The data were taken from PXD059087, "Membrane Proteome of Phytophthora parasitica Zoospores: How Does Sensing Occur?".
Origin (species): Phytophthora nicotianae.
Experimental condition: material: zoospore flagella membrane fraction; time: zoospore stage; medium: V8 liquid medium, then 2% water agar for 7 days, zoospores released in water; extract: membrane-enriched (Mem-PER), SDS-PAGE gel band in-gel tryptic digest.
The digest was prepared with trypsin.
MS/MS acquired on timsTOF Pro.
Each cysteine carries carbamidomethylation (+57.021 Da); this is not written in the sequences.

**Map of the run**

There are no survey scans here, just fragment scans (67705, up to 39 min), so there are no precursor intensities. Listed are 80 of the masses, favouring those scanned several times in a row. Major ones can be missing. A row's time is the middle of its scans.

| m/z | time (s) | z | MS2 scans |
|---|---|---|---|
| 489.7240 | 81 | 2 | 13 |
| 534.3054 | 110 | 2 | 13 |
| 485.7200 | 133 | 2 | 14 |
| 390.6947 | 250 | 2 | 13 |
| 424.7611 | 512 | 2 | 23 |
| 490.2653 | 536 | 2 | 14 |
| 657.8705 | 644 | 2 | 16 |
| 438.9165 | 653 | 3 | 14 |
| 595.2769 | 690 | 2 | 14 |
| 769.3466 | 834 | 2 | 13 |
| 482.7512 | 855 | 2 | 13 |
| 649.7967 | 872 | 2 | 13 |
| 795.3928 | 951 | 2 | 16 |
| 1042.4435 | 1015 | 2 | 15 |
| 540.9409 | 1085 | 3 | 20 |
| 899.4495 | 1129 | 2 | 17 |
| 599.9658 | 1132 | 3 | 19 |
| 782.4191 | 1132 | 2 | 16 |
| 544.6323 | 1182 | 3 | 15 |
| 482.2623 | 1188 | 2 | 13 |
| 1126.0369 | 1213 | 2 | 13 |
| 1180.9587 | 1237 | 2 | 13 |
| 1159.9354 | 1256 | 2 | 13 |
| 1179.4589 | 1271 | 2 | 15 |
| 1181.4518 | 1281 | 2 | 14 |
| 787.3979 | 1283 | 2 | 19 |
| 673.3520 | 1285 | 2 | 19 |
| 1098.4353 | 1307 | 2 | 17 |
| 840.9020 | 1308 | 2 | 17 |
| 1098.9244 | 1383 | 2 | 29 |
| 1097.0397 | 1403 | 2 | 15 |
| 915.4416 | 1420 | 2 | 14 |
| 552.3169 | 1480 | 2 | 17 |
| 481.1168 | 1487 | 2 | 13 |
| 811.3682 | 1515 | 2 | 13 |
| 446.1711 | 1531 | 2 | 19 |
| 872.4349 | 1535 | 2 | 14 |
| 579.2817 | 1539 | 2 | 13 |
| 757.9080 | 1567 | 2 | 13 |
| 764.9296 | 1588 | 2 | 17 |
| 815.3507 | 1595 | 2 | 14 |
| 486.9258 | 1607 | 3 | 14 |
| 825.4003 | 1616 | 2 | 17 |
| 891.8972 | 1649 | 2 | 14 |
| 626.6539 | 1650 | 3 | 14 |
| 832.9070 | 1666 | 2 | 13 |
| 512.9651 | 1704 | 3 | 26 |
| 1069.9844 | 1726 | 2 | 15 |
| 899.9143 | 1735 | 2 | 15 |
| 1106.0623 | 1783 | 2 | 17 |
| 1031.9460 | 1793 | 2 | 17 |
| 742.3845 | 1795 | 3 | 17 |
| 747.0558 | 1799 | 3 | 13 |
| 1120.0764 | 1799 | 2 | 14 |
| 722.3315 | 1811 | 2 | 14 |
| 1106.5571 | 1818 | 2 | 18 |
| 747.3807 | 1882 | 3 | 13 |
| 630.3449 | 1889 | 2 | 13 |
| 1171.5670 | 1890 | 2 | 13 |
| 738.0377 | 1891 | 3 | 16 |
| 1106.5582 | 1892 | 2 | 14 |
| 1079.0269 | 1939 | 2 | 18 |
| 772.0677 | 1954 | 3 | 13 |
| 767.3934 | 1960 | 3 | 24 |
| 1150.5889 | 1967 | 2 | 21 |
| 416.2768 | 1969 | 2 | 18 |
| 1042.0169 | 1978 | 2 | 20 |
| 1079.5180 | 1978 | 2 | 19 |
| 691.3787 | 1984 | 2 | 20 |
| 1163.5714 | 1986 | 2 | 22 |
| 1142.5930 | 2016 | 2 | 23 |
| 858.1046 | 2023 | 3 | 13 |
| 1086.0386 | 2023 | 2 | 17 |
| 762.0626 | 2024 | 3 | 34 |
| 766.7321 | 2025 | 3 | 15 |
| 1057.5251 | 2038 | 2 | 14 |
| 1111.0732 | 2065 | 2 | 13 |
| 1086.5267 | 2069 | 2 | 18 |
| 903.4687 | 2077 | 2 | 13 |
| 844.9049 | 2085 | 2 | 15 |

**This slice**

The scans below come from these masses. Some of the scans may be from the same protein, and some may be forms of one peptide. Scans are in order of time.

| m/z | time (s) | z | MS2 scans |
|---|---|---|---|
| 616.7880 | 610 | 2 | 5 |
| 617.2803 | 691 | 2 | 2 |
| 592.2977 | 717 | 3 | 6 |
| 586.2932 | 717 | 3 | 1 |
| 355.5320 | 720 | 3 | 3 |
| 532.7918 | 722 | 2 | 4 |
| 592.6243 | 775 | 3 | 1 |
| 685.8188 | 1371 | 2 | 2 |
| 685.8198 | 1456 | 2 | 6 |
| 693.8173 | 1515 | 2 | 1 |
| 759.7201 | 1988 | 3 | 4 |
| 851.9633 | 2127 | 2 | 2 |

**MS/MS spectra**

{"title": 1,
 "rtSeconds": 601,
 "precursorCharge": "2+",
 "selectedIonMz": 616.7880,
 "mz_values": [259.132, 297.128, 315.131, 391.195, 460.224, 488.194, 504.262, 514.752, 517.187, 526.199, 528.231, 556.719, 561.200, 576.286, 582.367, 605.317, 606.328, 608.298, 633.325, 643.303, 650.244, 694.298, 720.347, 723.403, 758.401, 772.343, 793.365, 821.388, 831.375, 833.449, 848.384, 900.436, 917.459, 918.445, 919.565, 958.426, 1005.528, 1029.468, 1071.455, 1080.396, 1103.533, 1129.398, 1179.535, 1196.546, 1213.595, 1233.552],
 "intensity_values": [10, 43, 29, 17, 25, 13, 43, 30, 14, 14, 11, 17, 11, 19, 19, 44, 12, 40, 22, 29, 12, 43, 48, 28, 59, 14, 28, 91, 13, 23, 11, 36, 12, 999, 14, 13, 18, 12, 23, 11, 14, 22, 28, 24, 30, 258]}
Suggested sequence: EGQPTDTLDEK
Conf.: 0.99
Protein: Long-chain-fatty-acid--CoA ligase ACSBG2 (AM587_10016244, W2M584)
Identified fragments: y8 = 918.45; y7 = 821.39; y6 = 720.35; y5 = 605.32; y4 = 504.26; y8-H2O = 900.44; y9-H2O++ = 514.75; b3 = 315.13; y10 = 1103.53; y9-NH3 = 1029.47; y2-NH3 = 259.13

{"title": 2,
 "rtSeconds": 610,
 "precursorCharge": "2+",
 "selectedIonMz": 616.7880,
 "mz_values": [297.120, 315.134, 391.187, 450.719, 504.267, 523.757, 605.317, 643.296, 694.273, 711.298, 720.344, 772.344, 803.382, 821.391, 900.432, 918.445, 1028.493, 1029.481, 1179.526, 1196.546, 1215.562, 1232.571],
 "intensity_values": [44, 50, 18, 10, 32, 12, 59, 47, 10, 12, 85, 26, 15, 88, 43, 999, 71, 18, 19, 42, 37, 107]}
Same precursor as scan 1 and at about the same time. The peaks in common include scan 1's b3, y4, y5, y6, y7 and y8.
Suggested sequence: EGQPTDTLDEK
Conf.: 0.99
Protein: Long-chain-fatty-acid--CoA ligase ACSBG2 (AM587_10016244, W2M584)
Identified fragments: y8 = 918.45; precursor = 1232.57; y7 = 821.39; y6 = 720.34; y9-H2O = 1028.49; y5 = 605.32; b3 = 315.13; int(PTDTLD) = 643.30; b3-H2O = 297.12; y8-H2O = 900.43; y4 = 504.27; y3 = 391.19; y9-NH3 = 1029.48; y7-H2O = 803.38; y9++ = 523.76; b7-H2O = 711.30; y8-H2O++ = 450.72

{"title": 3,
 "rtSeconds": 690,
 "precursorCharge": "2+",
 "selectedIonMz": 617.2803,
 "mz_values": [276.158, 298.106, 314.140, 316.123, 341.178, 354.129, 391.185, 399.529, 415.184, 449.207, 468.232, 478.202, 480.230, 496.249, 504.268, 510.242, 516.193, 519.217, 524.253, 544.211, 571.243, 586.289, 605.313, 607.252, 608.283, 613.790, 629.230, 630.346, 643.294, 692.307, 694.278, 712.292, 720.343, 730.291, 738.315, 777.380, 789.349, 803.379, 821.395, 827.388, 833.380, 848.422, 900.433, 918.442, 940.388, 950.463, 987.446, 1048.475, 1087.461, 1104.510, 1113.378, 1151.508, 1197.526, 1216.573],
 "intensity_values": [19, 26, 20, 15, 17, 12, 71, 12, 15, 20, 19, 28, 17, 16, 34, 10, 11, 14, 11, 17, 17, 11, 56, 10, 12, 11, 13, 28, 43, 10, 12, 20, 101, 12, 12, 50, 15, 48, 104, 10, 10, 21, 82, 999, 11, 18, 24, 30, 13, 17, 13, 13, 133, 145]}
Relative to scan 1, the neutral mass is about 0.98 Da heavier. Recurring here: scan 1's y4, y5, y6, y7 and y8. Shifted by that mass: scan 1's y10 to 1104.51.
Suggested sequence: EGQ[Deamidated]PTDTLDEK
Conf.: 0.98
Protein: Long-chain-fatty-acid--CoA ligase ACSBG2 (AM587_10016244, W2M584)
Identified fragments: y8 = 918.44; y7 = 821.40; y6 = 720.34; y8-H2O = 900.43; y3 = 391.19; y5 = 605.31; y7-H2O = 803.38; int(PTDTLD) = 643.29; y4 = 504.27; b3-H2O = 298.11; b7-H2O = 712.29; y2 = 276.16; y10 = 1104.51; int(PTDT) = 415.18; b10 = 1087.46; b6 = 629.23; precursor-H2O++ = 608.28; b7 = 730.29; y9++ = 524.25; b9-H2O = 940.39

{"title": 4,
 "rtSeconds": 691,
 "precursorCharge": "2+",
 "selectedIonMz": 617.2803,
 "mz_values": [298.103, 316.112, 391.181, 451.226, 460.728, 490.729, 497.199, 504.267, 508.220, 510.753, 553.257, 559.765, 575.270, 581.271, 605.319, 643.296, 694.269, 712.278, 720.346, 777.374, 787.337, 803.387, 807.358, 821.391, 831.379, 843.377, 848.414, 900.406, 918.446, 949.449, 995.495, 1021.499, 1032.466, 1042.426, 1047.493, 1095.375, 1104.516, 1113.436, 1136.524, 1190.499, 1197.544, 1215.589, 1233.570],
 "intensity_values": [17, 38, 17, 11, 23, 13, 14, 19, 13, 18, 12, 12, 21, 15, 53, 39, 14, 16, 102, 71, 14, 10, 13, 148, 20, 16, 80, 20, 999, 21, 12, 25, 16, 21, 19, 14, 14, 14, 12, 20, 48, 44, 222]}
Same precursor as scan 3 and at about the same time. The peaks in common include scan 3's y3, y4, y5, y6, y7, y8 and y10.
Suggested sequence: EGQ[Deamidated]PTDTLDEK
Conf.: 0.99
Protein: Long-chain-fatty-acid--CoA ligase ACSBG2 (AM587_10016244, W2M584)
Identified fragments: y8 = 918.45; y7 = 821.39; y6 = 720.35; y5 = 605.32; int(PTDTLD) = 643.30; b3 = 316.11; y9 = 1047.49; y4 = 504.27; y3 = 391.18; b3-H2O = 298.10; b8 = 843.38; b7-H2O = 712.28; y10 = 1104.52; y7-H2O = 803.39

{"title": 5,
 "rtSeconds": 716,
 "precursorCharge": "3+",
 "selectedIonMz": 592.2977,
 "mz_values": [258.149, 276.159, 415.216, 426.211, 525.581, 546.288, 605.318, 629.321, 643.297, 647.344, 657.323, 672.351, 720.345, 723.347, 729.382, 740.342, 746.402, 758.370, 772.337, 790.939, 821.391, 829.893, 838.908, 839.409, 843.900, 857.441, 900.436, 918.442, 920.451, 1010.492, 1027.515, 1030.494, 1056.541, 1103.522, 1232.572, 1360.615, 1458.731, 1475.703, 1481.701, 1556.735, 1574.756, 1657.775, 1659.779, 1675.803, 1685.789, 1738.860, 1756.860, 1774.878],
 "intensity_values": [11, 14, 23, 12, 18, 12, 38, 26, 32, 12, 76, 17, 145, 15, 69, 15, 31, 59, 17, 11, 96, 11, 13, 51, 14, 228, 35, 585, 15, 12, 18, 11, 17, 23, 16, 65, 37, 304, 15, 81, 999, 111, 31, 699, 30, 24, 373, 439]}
Against scan 1, this peptide measures about 542.31 Da heavier. Shared peaks include scan 1's y5, y6, y7, y8 and y10. Moved by the same mass: that scan's b3 to 857.44 (b8 here).
Suggested sequence: VTVDKEGQPTDTLDEK
Conf.: 0.99
Protein: Long-chain-fatty-acid--CoA ligase ACSBG2 (AM587_10016244, W2M584)
Identified fragments: y14 = 1574.76; y15 = 1675.80; y8 = 918.44; precursor = 1774.88; y13 = 1475.70; b8 = 857.44; y6 = 720.35; y15-H2O = 1657.78; y7 = 821.39; y14-H2O = 1556.74; b7 = 729.38; y5 = 605.32; y8-H2O = 900.44; int(PTDTLD) = 643.30; b4 = 415.22; y10 = 1103.52; b6 = 672.35; y11 = 1232.57; b14-H2O = 1481.70; y2 = 276.16; y15-NH3++ = 829.89; y2-H2O = 258.15

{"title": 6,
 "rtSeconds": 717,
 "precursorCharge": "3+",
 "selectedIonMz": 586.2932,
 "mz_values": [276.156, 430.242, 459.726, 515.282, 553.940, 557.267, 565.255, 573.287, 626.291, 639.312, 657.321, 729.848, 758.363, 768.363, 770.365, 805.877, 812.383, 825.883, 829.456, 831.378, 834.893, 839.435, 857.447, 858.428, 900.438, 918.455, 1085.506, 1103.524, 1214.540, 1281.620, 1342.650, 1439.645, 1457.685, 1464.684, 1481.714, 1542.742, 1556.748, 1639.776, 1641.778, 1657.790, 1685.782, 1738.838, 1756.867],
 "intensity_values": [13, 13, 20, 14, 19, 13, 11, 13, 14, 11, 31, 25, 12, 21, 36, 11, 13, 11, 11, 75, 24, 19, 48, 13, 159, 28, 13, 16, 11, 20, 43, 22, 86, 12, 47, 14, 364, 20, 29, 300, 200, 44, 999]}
Suggested sequence: not identified

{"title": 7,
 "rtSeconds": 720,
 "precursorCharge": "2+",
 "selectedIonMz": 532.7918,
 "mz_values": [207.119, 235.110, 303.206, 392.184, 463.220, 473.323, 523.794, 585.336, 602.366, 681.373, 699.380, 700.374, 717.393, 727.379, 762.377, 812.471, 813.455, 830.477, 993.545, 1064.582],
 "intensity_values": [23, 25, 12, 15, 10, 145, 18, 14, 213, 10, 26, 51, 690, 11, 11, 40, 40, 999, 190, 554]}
Suggested sequence: AYLDEGLKR
Conf.: 0.99
Protein: Long-chain-fatty-acid--CoA ligase ACSBG2 (AM587_10016244, W2M584)
Identified fragments: y7 = 830.48; y6 = 717.39; precursor = 1064.58; y5 = 602.37; y8 = 993.55; y4 = 473.32; y6-NH3 = 700.37; y7-H2O = 812.47; y7-NH3 = 813.46; y6-H2O = 699.38; b2 = 235.11; precursor-H2O++ = 523.79; int(YLD) = 392.18; y5-NH3 = 585.34; b7 = 762.38; b4 = 463.22

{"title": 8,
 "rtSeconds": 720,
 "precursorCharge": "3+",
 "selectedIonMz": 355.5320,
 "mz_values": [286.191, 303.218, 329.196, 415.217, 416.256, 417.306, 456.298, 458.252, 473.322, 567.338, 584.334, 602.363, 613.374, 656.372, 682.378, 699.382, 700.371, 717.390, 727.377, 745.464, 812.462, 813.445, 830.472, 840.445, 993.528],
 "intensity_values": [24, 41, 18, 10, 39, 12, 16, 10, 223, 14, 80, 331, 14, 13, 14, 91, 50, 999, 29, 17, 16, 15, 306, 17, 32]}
The same neutral mass as scan 7, at another charge and at about the same time. Recurring here: that scan's y4, y5, y6, y7 and y8.
Suggested sequence: AYLDEGLKR
Conf.: 0.99
Protein: Long-chain-fatty-acid--CoA ligase ACSBG2 (AM587_10016244, W2M584)
Identified fragments: y6 = 717.39; y5 = 602.36; y7 = 830.47; y4 = 473.32; y6-H2O = 699.38; y6-NH3 = 700.37; y2 = 303.22; y8 = 993.53; y2-NH3 = 286.19; y4-NH3 = 456.30; y7-H2O = 812.46; y7-NH3 = 813.45

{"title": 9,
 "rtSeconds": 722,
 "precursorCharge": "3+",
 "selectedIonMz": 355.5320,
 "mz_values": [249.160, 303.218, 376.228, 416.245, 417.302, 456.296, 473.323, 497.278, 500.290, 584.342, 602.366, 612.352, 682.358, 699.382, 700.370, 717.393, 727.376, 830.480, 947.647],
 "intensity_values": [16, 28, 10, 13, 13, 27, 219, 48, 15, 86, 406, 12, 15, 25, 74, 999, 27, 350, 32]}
The same precursor as scan 8 and at about the same time. The peaks in common include that scan's y2, y4, y5, y6 and y7.
Suggested sequence: AYLDEGLKR
Conf.: 0.99
Protein: Long-chain-fatty-acid--CoA ligase ACSBG2 (AM587_10016244, W2M584)
Identified fragments: y6 = 717.39; y5 = 602.37; y7 = 830.48; y4 = 473.32; y6-NH3 = 700.37; y8++ = 497.28; y2 = 303.22; y4-NH3 = 456.30; y6-H2O = 699.38

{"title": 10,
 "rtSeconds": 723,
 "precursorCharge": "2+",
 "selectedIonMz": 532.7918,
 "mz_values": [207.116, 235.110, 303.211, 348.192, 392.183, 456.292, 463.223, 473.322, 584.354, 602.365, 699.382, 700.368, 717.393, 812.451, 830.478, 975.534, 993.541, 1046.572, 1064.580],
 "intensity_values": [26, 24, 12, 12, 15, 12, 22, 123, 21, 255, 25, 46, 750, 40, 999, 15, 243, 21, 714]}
The same precursor as scan 7 and at about the same time. The peaks in common include that scan's b2, b4, y4, y5, y6, y7 and y8.
Suggested sequence: AYLDEGLKR
Conf.: 0.99
Protein: Long-chain-fatty-acid--CoA ligase ACSBG2 (AM587_10016244, W2M584)
Identified fragments: y7 = 830.48; y6 = 717.39; precursor = 1064.58; y5 = 602.37; y8 = 993.54; y4 = 473.32; y6-NH3 = 700.37; a2 = 207.12; y6-H2O = 699.38; b2 = 235.11; b4 = 463.22; y5-H2O = 584.35; int(YLD) = 392.18; y8-H2O = 975.53; y4-NH3 = 456.29; b3 = 348.19

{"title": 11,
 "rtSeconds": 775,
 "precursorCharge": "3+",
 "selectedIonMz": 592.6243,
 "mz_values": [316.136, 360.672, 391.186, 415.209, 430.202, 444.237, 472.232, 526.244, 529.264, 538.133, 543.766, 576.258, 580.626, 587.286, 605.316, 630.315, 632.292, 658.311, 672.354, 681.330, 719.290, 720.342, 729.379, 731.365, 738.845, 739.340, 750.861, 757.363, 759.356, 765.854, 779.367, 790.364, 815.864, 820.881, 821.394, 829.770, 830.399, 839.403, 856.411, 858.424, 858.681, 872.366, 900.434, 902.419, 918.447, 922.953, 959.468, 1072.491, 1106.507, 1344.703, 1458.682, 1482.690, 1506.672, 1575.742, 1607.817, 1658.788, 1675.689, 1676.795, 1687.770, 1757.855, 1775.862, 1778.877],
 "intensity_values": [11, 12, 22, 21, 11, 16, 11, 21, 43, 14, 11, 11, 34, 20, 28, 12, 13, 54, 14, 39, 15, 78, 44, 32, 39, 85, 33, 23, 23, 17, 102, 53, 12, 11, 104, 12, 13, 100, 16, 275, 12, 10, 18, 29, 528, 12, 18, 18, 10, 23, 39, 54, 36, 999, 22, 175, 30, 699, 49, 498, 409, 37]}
Against scan 5, the neutral mass is about 0.98 Da heavier. Recurring here: that scan's b6, b7, y5, y6, y7 and y8. Moved by the same mass: scan 5's b8 to 858.42, y14 to 1575.74, y15 to 1676.80.
Suggested sequence: VTVDKEGQ[Deamidated]PTDTLDEK
Conf.: 0.99
Protein: Long-chain-fatty-acid--CoA ligase ACSBG2 (AM587_10016244, W2M584)
Identified fragments: y14 = 1575.74; y15 = 1676.80; y8 = 918.45; precursor = 1775.86; b8 = 858.42; y15-H2O = 1658.79; y7 = 821.39; y14-H2O++ = 779.37; y6 = 720.34; b14-H2O = 1482.69; b7 = 729.38; y13++ = 738.85; y12++ = 681.33; y13-H2O = 1458.68; b14++ = 750.86; y5 = 605.32; y3 = 391.19; y8-H2O = 900.43; b6 = 672.35; y15-NH3++ = 830.40; y6++ = 360.67

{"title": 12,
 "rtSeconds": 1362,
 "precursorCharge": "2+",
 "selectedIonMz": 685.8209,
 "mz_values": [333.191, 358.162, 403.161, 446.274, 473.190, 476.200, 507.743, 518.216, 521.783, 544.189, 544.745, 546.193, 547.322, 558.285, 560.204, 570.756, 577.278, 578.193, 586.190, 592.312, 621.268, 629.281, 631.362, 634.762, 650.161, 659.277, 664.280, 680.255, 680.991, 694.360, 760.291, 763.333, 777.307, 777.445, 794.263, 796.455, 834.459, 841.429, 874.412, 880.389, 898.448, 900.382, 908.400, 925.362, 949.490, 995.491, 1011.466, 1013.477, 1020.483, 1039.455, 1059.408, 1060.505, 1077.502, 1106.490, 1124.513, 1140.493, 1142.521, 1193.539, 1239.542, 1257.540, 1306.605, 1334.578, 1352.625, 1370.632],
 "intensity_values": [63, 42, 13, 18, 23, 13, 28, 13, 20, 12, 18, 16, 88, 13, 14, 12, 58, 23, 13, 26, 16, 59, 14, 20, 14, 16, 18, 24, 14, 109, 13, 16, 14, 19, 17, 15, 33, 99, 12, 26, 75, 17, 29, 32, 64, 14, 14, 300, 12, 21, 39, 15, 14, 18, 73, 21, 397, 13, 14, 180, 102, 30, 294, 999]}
Suggested sequence: IDEDGFM[Oxidation]TITGR
Conf.: 0.99
Protein: Long-chain-fatty-acid--CoA ligase ACSBG2 (AM587_10016244, W2M584)
Identified fragments: precursor = 1370.63; y10 = 1142.52; y9 = 1013.48; y11 = 1257.54; y6 = 694.36; y7 = 841.43; y5 = 547.32; y8 = 898.45; y10-H2O = 1124.51; y3 = 333.19; y11++ = 629.28; b3 = 358.16; b8 = 925.36; b4 = 473.19; y4 = 446.27; b6-H2O = 659.28; y11-H2O = 1239.54

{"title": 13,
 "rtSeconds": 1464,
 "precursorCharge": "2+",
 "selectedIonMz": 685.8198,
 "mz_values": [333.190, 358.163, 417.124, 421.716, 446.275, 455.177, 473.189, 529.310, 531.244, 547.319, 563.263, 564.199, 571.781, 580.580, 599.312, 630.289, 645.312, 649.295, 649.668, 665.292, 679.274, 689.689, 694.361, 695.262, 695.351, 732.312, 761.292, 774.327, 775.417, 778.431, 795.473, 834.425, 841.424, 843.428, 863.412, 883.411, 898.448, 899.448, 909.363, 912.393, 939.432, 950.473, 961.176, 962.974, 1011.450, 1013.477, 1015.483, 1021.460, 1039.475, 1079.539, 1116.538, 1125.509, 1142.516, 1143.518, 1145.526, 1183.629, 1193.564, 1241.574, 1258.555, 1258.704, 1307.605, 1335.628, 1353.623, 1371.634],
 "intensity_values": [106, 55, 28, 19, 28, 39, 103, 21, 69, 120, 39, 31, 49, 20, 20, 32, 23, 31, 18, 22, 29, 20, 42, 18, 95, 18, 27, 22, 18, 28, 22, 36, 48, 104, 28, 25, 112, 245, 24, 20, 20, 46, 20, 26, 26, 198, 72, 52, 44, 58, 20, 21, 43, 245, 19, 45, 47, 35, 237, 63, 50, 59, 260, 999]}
Same precursor as scan 12, but 2 min later. Recurring here: scan 12's y3, y4, y5, y6, y7, y8, y9 and y10.
Suggested sequence: IDEDGFM[Oxidation]TITGR
Conf.: 0.99
Protein: Long-chain-fatty-acid--CoA ligase ACSBG2 (AM587_10016244, W2M584)
Identified fragments: y9 = 1013.48; y5 = 547.32; y8 = 898.45; y3 = 333.19; b4 = 473.19; b3 = 358.16; y7 = 841.42; y10 = 1142.52; y6 = 694.36; b4-H2O = 455.18; y4 = 446.28; int(DEDG) = 417.12; y5-H2O = 529.31

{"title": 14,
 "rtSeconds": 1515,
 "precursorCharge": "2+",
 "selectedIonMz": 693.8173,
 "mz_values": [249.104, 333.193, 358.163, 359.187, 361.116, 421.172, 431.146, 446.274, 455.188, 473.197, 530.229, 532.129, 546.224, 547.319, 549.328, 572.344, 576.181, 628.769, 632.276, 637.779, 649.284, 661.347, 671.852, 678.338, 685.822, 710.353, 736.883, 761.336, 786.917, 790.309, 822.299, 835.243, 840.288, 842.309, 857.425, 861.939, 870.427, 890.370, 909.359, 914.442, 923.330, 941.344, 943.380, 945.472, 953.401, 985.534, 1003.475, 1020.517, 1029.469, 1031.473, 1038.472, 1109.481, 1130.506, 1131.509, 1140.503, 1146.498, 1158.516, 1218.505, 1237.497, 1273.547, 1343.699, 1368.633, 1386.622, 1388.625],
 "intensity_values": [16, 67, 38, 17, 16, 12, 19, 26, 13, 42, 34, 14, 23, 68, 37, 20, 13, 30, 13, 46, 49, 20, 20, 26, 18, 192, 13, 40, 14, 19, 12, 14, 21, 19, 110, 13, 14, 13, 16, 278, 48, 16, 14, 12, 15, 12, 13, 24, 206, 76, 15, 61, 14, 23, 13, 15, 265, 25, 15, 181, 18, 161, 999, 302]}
Compared with scan 12, the neutral mass is about 15.99 Da heavier. The peaks in common include that scan's b3, b4, y3, y4 and y5. Moved by the same mass: scan 12's b8 to 941.34, y6 to 710.35, y7 to 857.43, y8 to 914.44, y9 to 1029.47.
Suggested sequence: IDEDGFM[Dioxidation]TITGR
Conf.: 0.90
Protein: Long-chain-fatty-acid--CoA ligase ACSBG2 (AM587_10016244, W2M584)
Identified fragments: precursor = 1386.62; y8 = 914.44; y10 = 1158.52; y9 = 1029.47; y6 = 710.35; y11 = 1273.55; y7 = 857.43; y5 = 547.32; y3 = 333.19; b4 = 473.20; b3 = 358.16; y11-NH3++ = 628.77; y4 = 446.27; b8 = 941.34; y10-H2O = 1140.50; b7-H2O = 822.30

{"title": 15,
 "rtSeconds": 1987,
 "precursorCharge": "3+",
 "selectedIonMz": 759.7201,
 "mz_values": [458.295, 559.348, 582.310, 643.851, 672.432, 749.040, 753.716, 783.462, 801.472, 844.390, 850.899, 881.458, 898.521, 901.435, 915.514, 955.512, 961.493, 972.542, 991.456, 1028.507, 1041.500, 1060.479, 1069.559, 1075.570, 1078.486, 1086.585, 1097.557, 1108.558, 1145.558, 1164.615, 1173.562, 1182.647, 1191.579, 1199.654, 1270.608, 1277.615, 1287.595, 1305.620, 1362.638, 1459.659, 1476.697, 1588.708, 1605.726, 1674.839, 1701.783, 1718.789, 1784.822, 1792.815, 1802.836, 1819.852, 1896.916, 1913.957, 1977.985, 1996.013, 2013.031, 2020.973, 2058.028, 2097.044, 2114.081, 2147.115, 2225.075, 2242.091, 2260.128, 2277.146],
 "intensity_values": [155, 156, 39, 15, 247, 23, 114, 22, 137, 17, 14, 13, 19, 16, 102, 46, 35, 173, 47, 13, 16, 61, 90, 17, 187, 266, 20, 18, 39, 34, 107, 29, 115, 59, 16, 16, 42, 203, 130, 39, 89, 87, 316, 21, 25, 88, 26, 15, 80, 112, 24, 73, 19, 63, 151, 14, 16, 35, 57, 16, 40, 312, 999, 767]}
Suggested sequence: YTVLDHDFSINGNELTPTLK
Conf.: 0.99
Protein: Long-chain-fatty-acid--CoA ligase ACSBG2 (AM587_10016244, W2M584)
Identified fragments: precursor = 2277.15; b14 = 1605.73; y10 = 1086.59; y6 = 672.43; b11 = 1305.62; b9 = 1078.49; y9 = 972.54; y5 = 559.35; y4 = 458.30; y18 = 2013.03; y7 = 801.47; b12 = 1362.64; b10 = 1191.58; precursor-H2O+++ = 753.72; b16 = 1819.85; b10-H2O = 1173.56; y8 = 915.51; y10-NH3 = 1069.56; b13 = 1476.70; b15 = 1718.79; b14-NH3 = 1588.71; b16-NH3 = 1802.84; y17 = 1913.96; y18-NH3 = 1996.01; b9-H2O = 1060.48; y11 = 1199.65; y19 = 2114.08; b8 = 991.46; y9-NH3 = 955.51; b11-H2O = 1287.60; b13-NH3 = 1459.66; y19-NH3 = 2097.04; y11-NH3 = 1182.65; b15-NH3 = 1701.78; y17-NH3 = 1896.92; y7-H2O = 783.46; b7 = 844.39; b16-H2O++ = 901.44; a11 = 1277.62; y12++ = 643.85; b15-H2O++ = 850.90

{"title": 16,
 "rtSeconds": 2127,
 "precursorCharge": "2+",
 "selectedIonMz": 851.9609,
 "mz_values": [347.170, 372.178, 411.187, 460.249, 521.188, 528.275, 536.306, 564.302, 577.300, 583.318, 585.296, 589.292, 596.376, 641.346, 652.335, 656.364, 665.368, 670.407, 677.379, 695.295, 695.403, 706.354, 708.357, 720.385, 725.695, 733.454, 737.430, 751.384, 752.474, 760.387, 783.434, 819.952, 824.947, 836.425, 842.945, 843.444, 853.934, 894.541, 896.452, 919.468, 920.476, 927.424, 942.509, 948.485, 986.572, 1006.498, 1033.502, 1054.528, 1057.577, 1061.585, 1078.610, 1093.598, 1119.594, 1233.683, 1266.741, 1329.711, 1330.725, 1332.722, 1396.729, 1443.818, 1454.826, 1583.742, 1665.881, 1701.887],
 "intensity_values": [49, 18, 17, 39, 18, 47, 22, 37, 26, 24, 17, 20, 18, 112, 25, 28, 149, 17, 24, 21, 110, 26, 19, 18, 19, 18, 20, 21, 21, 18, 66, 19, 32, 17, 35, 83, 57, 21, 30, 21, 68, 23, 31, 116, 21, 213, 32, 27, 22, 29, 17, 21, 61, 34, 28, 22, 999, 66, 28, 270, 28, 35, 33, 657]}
Suggested sequence: EELPLLSNVM[Oxidation]VIGDR picked at isotope +2
Conf.: 0.99
Protein: Long-chain-fatty-acid--CoA ligase ACSBG2 (AM587_10016244, W2M584)
Identified fragments: y12 iso1 = 1330.73; y9 = 1006.50; y12++ = 665.37; b6 = 695.40; y8 iso1 = 920.48; y10 = 1119.59; y3 = 347.17; y4 = 460.25; b5-H2O = 564.30; y9-CH4SO = 942.51; y12-H2O++ = 656.36; y6 = 706.35; b6-H2O = 677.38; y12 = 1329.71; y8 = 919.47; b3 = 372.18

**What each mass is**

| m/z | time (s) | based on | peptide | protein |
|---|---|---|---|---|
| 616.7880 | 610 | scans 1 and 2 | EGQPTDTLDEK | Long-chain-fatty-acid--CoA ligase ACSBG2 (W2M584) |
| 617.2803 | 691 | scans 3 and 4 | EGQ[Deamidated]PTDTLDEK | Long-chain-fatty-acid--CoA ligase ACSBG2 (W2M584) |
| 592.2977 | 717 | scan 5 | VTVDKEGQPTDTLDEK | Long-chain-fatty-acid--CoA ligase ACSBG2 (W2M584) |
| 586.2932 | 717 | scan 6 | unlabelled | - |
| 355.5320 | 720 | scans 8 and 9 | AYLDEGLKR | Long-chain-fatty-acid--CoA ligase ACSBG2 (W2M584) |
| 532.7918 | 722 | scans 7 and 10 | AYLDEGLKR | Long-chain-fatty-acid--CoA ligase ACSBG2 (W2M584) |
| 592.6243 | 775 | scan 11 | VTVDKEGQ[Deamidated]PTDTLDEK | Long-chain-fatty-acid--CoA ligase ACSBG2 (W2M584) |
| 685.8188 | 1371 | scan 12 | IDEDGFM[Oxidation]TITGR | Long-chain-fatty-acid--CoA ligase ACSBG2 (W2M584) |
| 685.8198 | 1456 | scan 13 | IDEDGFM[Oxidation]TITGR | Long-chain-fatty-acid--CoA ligase ACSBG2 (W2M584) |
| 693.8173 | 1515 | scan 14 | IDEDGFM[Dioxidation]TITGR | Long-chain-fatty-acid--CoA ligase ACSBG2 (W2M584) |
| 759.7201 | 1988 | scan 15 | YTVLDHDFSINGNELTPTLK | Long-chain-fatty-acid--CoA ligase ACSBG2 (W2M584) |
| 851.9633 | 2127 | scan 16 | EELPLLSNVM[Oxidation]VIGDR picked at isotope +2 | Long-chain-fatty-acid--CoA ligase ACSBG2 (W2M584) |

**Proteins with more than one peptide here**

- Scans 1, 2, 3, 4, 5, 7, 8, 9, 10, 11, 12, 13, 14, 15 and 16: 6 peptides of Long-chain-fatty-acid--CoA ligase ACSBG2 (AM587_10016244, W2M584). These scans cover residues 483-494, 518-532, 544-559, 585-593 and 608-627 of its 646 residues.